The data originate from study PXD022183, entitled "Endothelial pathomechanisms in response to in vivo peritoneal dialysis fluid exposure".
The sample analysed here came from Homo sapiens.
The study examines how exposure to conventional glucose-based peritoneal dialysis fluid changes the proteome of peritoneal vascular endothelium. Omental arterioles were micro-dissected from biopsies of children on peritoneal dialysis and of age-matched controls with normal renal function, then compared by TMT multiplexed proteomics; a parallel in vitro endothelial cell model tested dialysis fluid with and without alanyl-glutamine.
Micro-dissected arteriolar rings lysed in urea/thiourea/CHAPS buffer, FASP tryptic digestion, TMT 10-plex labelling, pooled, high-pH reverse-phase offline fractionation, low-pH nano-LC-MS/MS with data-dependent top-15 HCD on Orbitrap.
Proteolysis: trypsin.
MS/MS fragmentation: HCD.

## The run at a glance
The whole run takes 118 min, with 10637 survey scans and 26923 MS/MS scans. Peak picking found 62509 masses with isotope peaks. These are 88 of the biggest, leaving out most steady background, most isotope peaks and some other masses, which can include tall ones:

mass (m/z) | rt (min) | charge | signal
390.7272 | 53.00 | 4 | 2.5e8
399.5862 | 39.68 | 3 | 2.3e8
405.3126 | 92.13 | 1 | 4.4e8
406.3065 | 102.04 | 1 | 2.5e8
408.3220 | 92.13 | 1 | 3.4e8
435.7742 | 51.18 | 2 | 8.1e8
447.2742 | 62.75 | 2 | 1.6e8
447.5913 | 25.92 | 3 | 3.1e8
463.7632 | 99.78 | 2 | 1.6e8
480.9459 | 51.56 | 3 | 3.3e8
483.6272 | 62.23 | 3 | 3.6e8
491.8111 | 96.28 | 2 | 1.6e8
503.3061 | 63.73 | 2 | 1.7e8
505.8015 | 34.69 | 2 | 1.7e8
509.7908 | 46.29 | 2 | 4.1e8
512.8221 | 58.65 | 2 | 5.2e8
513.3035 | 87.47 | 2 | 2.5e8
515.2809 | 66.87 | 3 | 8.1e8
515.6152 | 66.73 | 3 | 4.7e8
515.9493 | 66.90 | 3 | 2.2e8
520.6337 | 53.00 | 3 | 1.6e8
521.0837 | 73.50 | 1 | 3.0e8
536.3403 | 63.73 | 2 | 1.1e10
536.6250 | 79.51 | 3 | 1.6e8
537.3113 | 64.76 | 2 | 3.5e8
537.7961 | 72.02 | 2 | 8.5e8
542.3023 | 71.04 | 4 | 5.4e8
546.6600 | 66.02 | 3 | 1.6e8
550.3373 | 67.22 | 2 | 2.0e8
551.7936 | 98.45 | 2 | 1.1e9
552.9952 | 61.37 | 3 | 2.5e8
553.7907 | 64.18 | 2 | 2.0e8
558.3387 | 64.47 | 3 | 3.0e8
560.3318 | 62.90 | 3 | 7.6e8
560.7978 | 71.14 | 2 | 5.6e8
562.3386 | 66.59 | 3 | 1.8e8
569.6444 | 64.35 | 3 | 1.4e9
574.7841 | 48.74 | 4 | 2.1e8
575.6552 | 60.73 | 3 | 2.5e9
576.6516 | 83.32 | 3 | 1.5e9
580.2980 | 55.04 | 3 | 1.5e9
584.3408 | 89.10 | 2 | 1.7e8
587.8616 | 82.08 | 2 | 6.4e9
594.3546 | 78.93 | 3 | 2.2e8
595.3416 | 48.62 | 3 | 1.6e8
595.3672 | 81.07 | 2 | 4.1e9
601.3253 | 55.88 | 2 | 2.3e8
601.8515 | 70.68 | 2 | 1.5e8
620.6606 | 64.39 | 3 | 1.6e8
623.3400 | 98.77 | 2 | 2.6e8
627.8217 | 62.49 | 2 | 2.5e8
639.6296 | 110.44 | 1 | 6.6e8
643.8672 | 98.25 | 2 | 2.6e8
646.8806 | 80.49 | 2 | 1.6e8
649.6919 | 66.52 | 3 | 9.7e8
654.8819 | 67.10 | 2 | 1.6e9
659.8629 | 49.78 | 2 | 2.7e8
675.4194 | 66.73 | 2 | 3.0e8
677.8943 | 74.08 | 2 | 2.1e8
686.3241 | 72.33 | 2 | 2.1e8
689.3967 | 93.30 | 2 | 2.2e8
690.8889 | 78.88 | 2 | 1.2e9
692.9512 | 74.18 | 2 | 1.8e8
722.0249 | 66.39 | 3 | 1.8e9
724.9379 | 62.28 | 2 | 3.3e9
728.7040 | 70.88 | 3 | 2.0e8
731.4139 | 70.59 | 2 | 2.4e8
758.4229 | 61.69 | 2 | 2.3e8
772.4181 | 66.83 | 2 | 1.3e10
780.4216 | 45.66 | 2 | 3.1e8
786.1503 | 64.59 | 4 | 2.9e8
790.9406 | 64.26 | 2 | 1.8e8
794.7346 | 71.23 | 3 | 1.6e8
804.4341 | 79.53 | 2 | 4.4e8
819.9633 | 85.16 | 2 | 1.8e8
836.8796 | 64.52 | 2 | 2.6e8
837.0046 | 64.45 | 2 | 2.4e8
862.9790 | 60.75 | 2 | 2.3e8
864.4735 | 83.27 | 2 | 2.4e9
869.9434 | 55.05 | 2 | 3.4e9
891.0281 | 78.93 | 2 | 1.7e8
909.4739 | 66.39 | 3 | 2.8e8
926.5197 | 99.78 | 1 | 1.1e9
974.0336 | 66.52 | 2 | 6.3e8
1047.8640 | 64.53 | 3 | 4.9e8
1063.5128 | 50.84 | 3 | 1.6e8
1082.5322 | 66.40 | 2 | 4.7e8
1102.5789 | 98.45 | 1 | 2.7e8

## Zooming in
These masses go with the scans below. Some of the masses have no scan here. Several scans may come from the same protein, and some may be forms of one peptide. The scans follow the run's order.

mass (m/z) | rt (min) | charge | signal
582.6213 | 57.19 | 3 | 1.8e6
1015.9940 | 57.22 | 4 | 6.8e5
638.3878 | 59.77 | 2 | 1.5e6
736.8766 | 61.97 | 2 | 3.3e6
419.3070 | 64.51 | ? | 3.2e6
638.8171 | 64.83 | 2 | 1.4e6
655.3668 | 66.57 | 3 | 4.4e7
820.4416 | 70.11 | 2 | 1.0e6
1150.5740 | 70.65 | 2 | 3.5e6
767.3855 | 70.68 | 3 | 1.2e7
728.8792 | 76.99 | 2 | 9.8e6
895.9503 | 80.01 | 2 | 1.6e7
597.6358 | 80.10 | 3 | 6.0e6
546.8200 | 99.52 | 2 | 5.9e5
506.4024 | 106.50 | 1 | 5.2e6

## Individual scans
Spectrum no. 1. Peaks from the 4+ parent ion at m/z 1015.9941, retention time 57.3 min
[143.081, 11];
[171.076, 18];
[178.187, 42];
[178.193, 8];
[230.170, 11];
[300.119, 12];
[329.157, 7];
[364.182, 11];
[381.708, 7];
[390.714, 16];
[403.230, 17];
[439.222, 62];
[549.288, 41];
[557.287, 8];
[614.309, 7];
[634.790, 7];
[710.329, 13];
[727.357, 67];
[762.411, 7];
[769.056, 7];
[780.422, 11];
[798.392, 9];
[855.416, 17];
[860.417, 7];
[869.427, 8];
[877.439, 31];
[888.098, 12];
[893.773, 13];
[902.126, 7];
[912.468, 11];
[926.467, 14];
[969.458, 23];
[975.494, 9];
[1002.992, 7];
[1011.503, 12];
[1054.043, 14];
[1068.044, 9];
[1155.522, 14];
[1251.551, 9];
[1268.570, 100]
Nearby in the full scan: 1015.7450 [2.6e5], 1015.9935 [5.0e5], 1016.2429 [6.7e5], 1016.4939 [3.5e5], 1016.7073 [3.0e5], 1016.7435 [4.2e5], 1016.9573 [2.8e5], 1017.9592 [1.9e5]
Putative peptide: unassigned

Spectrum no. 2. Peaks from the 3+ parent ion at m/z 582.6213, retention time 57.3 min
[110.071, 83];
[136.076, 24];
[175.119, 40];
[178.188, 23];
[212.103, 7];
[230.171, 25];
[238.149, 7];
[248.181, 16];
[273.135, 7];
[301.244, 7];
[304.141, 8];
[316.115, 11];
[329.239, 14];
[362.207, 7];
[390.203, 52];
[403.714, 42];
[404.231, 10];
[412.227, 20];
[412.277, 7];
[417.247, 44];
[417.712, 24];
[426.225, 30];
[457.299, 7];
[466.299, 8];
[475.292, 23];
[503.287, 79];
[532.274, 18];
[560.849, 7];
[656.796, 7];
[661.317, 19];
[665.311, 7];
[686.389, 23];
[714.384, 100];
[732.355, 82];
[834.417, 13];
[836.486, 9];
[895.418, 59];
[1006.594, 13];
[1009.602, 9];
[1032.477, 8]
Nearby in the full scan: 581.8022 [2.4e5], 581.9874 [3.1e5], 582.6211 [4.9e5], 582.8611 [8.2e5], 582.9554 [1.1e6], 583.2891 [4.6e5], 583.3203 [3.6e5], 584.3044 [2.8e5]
Putative peptide: (+229.16)-C(+57.02)IPNHYAEDLER 0.99
Source protein: Hypoxanthine-guanine phosphoribosyltransferase (HPRT1, P00492)
Fragment matches: H immonium (110.071) | Y immonium (136.076) | y1 (175.119) | int(PN) (212.103) | whole tag (230.171) | int(AED) (316.115) | a1 (362.207) | b1 (390.203) | y3 (417.247) | b5-NH3^2 (417.712) | b5^2 (426.225) | a2 (475.292) | b2 (503.287) | y4 (532.274) | b9-NH3^2 (656.796) | y5 (661.317) | b9^2 (665.311) | a4 (686.389) | b4 (714.384) | y6 (732.355) | b5-NH3 (834.417) | y7 (895.418) | y8 (1032.477)

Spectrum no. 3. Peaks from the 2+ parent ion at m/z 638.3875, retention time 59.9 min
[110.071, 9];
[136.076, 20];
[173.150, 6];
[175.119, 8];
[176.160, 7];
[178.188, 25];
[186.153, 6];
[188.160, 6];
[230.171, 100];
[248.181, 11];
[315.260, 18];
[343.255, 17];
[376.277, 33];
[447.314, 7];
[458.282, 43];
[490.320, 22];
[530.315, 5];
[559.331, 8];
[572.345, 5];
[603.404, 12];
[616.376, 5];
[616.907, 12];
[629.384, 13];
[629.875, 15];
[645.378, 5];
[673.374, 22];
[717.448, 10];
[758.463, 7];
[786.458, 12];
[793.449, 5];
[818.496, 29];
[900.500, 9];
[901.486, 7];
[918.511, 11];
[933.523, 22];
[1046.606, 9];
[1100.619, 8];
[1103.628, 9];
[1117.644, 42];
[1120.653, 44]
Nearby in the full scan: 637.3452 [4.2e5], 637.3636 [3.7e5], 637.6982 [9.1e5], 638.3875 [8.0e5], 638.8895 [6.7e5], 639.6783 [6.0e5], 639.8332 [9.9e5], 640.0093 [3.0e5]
Putative peptide: (+229.16)-IDTNLNK(+229.16) 0.99
Source protein: Succinate dehydrogenase [ubiquinone] iron-sulfur subunit, mitochondrial (SDHB, P21912)
Fragment matches: whole tag (230.171) | a1 (315.260) | b1 (343.255) | y1 (376.277) | b2 (458.282) | y2 (490.320) | b3 (559.331) | y3 (603.404) | precursor-H2O^2 (629.384) | precursor-NH3^2 (629.875) | a4 (645.378) | b4 (673.374) | y4 (717.448) | a5 (758.463) | b5 (786.458) | y5 (818.496) | b6 (900.500) | y6 (933.523)

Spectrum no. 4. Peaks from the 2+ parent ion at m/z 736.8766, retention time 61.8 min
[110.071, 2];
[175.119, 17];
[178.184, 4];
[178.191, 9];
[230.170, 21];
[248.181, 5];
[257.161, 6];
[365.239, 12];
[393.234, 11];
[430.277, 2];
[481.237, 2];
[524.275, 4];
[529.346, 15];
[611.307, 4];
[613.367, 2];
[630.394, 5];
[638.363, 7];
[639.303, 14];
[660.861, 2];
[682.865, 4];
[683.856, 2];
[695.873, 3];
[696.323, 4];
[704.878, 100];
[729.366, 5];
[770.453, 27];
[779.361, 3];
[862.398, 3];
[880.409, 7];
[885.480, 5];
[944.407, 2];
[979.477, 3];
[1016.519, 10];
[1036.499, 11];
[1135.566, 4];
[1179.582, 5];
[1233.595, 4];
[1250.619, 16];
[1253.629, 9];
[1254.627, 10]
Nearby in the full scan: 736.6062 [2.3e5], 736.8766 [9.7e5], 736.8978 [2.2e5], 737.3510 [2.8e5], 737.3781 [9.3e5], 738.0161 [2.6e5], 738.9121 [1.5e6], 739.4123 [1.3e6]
Putative peptide: (+229.16)-YMDGM(+15.99)TVGVVR 0.99
Source protein: Fibulin-1 (FBLN1, P23142)
Fragment matches: y1 (175.119) | whole tag (230.170) | y2-NH3 (257.161) | a1 (365.239) | b1 (393.234) | y4 (430.277) | b2 (524.275) | y5 (529.346) | a3 (611.307) | y6-NH3 (613.367) | y6 (630.394) | b3 (639.303) | b4 (696.323) | precursor-CH4SO^2 (704.878) | y8-CH4SO (770.453) | b5-CH4SO (779.361) | b6-CH4SO (880.409) | y9-CH4SO (885.480) | b6 (944.407) | b7-CH4SO (979.477) | y10-CH4SO (1016.519) | b8-CH4SO (1036.499) | b9-CH4SO (1135.566)

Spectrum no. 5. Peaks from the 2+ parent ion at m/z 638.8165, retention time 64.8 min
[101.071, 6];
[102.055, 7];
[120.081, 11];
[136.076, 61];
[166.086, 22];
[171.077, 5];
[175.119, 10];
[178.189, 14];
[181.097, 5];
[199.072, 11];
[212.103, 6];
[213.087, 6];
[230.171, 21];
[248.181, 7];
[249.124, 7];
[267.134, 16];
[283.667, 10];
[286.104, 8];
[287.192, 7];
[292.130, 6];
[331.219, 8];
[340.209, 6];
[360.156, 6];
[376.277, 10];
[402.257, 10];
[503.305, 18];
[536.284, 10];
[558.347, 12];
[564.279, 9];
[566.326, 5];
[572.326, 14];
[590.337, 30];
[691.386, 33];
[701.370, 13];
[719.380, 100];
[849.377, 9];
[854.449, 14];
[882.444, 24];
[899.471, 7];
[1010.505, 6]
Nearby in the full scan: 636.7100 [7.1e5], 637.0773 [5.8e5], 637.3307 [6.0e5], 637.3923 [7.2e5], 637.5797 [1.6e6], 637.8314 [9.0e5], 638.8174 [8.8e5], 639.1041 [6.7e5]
Putative peptide: (+229.16)-TATSEYQTF 0.99
Source protein: Prothrombin (F2, P00734)
Fragment matches: Q immonium (101.071) | E immonium (102.055) | F immonium (120.081) | Y immonium (136.076) | y1 (166.086) | whole tag (230.171) | y2-H2O (249.124) | y2 (267.134) | int(YQ) (292.130) | b1 (331.219) | b2 (402.257) | b3 (503.305) | b4-H2O (572.326) | b4 (590.337) | a5 (691.386) | b5-H2O (701.370) | b5 (719.380) | a6 (854.449) | b6 (882.444) | b7 (1010.505)

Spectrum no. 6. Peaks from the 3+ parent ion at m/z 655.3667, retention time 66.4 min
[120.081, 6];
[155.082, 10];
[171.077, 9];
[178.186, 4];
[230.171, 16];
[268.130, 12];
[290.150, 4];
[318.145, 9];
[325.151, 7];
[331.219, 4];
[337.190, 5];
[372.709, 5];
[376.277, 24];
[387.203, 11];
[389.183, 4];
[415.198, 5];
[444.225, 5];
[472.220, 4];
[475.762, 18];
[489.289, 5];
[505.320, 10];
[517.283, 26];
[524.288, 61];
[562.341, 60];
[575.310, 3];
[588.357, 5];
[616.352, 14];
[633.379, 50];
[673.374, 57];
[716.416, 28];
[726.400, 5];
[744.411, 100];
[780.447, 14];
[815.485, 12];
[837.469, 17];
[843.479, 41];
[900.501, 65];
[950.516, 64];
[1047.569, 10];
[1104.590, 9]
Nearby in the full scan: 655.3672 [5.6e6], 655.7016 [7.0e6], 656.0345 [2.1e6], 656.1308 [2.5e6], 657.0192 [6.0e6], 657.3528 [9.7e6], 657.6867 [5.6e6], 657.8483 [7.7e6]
Putative peptide: (+229.16)-TREGALSMARATLAQ(+0.98)R isolated at M+2 0.45
Source protein: MYG1 exonuclease (MYG1, Q9HB07), if the peptide is right
Fragment matches: b4^2 (337.190) | b5^2 (372.709) | a3 (588.357) | b3 (616.352) | b4 (673.374) | a5 (716.416) | b5-H2O (726.400) | b5 (744.411)

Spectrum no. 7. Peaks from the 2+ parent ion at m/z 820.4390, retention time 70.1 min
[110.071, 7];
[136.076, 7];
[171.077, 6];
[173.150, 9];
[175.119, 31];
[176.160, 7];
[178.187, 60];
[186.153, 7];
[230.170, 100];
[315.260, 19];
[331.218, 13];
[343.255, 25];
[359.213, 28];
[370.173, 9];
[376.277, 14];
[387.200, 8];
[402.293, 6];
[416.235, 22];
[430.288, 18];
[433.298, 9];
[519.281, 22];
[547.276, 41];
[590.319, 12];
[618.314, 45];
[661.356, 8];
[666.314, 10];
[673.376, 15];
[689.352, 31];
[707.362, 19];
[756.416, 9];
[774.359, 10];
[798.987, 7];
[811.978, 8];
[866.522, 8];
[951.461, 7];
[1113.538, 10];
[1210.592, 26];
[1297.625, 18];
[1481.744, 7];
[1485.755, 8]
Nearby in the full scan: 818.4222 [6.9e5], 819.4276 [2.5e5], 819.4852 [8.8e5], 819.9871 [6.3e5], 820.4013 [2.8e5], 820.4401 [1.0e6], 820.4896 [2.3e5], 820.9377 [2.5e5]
Putative peptide: (+229.16)-LSPPLEQC(+57.02)VPDR 0.99
Source protein: Prothrombin (F2, P00734)
Fragment matches: y1 (175.119) | whole tag (230.170) | a1 (315.260) | b1 (343.255) | y3-NH3 (370.173) | y3 (387.200) | a2 (402.293) | b2 (430.288) | y6 (774.359) | b6 (866.522) | y9 (1113.538) | y10 (1210.592) | y11 (1297.625)

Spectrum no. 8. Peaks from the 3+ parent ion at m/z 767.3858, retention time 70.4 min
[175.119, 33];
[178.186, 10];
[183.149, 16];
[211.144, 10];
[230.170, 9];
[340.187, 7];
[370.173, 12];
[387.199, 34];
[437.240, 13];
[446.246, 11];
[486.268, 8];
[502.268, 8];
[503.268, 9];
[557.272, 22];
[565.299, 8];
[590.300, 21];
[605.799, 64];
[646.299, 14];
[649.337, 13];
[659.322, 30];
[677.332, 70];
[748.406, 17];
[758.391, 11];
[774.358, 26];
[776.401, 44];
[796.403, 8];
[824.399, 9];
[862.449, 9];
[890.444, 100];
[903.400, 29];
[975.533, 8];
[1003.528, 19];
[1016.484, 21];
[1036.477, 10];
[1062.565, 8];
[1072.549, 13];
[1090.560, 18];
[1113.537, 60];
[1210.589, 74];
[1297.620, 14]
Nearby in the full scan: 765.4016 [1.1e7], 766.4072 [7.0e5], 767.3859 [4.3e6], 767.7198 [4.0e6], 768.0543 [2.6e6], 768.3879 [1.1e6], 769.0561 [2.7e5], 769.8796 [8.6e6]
Relative to scan 7, this peptide measures about 660.27 Da heavier. Recurring here: scan 7's y1, y3, y6, y9, y10 and y11. Shifted by that mass: that scan's b1 to 1003.528 (b8 here), b2 to 1090.560 (b9 here).
Putative peptide: (+229.16)-SEGSSVNLSPPLEQC(+57.02)VPDR 0.99
Source protein: Prothrombin (F2, P00734)
Fragment matches: y1 (175.119) | int(PL-CO) (183.149) | int(PL) (211.144) | whole tag (230.170) | int(PLE) (340.187) | y3-NH3 (370.173) | y3 (387.199) | int(PPLE) (437.240) | b2 (446.246) | y4 (486.268) | b3 (503.268) | y9^2 (557.272) | int(PPLEQ) (565.299) | b4 (590.300) | y10^2 (605.799) | y5 (646.299) | a5 (649.337) | b5-H2O (659.322) | b5 (677.332) | a6 (748.406) | b6-H2O (758.391) | y6 (774.358) | b6 (776.401) | a7 (862.449) | b7 (890.444) | y7 (903.400) | a8 (975.533) | b8 (1003.528) | y8 (1016.484) | a9 (1062.565) | b9-H2O (1072.549) | b9 (1090.560) | y9 (1113.537) | y10 (1210.589) | y11 (1297.620)

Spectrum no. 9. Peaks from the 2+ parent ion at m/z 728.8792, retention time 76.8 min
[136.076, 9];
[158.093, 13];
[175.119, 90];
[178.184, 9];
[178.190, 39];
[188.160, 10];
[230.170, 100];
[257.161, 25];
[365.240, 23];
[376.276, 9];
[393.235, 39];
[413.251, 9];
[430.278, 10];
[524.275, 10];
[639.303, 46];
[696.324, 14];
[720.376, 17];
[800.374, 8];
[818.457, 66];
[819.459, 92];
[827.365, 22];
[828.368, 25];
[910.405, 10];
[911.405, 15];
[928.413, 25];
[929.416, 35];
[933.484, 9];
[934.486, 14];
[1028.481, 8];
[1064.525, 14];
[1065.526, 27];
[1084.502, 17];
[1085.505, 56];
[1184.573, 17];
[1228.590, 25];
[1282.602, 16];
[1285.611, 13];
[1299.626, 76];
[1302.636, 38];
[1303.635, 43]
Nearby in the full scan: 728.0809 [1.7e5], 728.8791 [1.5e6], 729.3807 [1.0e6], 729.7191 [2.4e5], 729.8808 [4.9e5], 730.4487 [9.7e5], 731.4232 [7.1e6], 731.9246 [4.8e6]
Compared with scan 4, the neutral mass is about 15.99 Da lighter. Recurring here: that scan's b1, b2, b3, b4, y1 and y4. Shifted by that mass: scan 4's b6 to 928.413.
Putative peptide: (+229.16)-YMDGMTVGVVR 0.99
Source protein: Fibulin-1 (FBLN1, P23142)
Fragment matches: Y immonium (136.076) | y1-NH3 (158.093) | y1 (175.119) | whole tag (230.170) | y2-NH3 (257.161) | a1 (365.240) | b1 (393.235) | y4-NH3 (413.251) | y4 (430.278) | b2 (524.275) | b3 (639.303) | b4 (696.324) | y8 (818.457) | b5 (827.365) | b6-H2O (910.405) | b6 (928.413) | y9 (933.484) | y10 (1064.525) | b8 (1084.502)

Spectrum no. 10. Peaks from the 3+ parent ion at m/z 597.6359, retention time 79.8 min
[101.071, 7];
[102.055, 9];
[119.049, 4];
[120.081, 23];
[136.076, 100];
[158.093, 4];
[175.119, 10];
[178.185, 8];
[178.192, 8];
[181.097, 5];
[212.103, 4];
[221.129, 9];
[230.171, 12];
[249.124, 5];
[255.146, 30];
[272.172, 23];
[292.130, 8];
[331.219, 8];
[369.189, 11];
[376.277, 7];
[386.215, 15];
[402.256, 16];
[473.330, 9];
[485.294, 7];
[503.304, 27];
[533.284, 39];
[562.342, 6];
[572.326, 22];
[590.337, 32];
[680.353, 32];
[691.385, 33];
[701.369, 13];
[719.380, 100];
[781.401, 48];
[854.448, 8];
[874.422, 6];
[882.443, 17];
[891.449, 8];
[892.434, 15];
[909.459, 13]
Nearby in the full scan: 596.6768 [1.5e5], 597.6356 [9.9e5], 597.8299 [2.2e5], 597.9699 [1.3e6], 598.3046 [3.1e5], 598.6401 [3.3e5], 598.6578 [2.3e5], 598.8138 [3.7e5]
Relative to scan 5, this peptide measures about 514.27 Da heavier. The peaks in common include scan 5's b1, b2, b3, b4, b5 and b6. Moved by the same mass: scan 5's y1 to 680.353 (y5 here), y2 to 781.401 (y6 here).
Putative peptide: (+229.16)-TATSEYQTFFNPR 0.99
Source protein: Prothrombin (F2, P00734)
Fragment matches: Q immonium (101.071) | E immonium (102.055) | F immonium (120.081) | Y immonium (136.076) | y1-NH3 (158.093) | y1 (175.119) | int(NP) (212.103) | int(TF-CO) (221.129) | whole tag (230.171) | int(TF) (249.124) | y2-NH3 (255.146) | y2 (272.172) | int(YQ) (292.130) | b1 (331.219) | y3-NH3 (369.189) | y3 (386.215) | b2 (402.256) | b3-H2O (485.294) | b3 (503.304) | y4 (533.284) | a4 (562.342) | b4-H2O (572.326) | b4 (590.337) | y5 (680.353) | a5 (691.385) | b5-H2O (701.369) | b5 (719.380) | y6 (781.401) | a6 (854.448) | b6 (882.443) | y7-H2O (891.449) | y7-NH3 (892.434) | y7 (909.459)

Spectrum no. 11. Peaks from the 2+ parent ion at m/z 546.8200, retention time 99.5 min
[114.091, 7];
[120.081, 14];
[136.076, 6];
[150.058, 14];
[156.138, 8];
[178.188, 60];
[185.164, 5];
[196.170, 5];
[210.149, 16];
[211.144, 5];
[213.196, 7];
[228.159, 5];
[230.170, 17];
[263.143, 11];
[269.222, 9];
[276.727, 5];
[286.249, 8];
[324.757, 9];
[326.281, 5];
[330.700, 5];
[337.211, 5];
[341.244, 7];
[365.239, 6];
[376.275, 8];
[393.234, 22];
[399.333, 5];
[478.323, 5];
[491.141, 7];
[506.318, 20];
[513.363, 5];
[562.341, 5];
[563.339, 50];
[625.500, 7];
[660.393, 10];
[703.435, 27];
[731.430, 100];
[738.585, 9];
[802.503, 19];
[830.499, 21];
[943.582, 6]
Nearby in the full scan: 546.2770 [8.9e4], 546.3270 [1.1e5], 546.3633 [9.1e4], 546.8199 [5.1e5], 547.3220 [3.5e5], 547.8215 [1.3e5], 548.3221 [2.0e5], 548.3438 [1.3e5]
Putative peptide: (+229.16)-YLGPAVLM 0.99
Source protein: Succinate dehydrogenase [ubiquinone] iron-sulfur subunit, mitochondrial (SDHB, P21912)
Fragment matches: Y immonium (136.076) | y1 (150.058) | whole tag (230.170) | y2 (263.143) | a1 (365.239) | b1 (393.234) | a2 (478.323) | b2 (506.318) | b3 (563.339) | b4 (660.393) | a5 (703.435) | b5 (731.430) | a6 (802.503) | b6 (830.499) | b7 (943.582)

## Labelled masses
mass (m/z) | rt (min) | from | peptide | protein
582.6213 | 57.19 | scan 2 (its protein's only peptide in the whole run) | (+229.16)-C(+57.02)IPNHYAEDLER | HPRT1 (rests on one peptide)
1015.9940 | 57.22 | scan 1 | unassigned | -
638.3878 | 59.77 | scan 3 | (+229.16)-IDTNLNK(+229.16) | SDHB
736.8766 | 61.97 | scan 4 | (+229.16)-YMDGM(+15.99)TVGVVR | FBLN1
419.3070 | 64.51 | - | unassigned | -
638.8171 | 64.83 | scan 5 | (+229.16)-TATSEYQTF | F2
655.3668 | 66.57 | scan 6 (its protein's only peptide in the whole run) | (+229.16)-TREGALSMARATLAQ(+0.98)R isolated at M+2 (only a guess) | MYG1, if the peptide is right (rests on one peptide)
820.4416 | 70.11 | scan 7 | (+229.16)-LSPPLEQC(+57.02)VPDR | F2
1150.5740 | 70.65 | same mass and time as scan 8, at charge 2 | (+229.16)-SEGSSVNLSPPLEQC(+57.02)VPDR | F2
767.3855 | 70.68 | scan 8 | (+229.16)-SEGSSVNLSPPLEQC(+57.02)VPDR | F2
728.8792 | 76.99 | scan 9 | (+229.16)-YMDGMTVGVVR | FBLN1
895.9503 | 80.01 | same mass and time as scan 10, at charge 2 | (+229.16)-TATSEYQTFFNPR | F2
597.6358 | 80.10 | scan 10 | (+229.16)-TATSEYQTFFNPR | F2
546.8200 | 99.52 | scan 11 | (+229.16)-YLGPAVLM | SDHB
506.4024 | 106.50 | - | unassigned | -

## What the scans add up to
- Scans 3 and 11: 2 peptides of Succinate dehydrogenase [ubiquinone] iron-sulfur subunit, mitochondrial (SDHB, P21912). These scans cover residues 117-123 and 206-213 of its 280 residues.
- Scans 5, 7, 8 and 10: 4 peptides of Prothrombin (F2, P00734). These scans cover residues 199-217 and 315-327 of its 622 residues.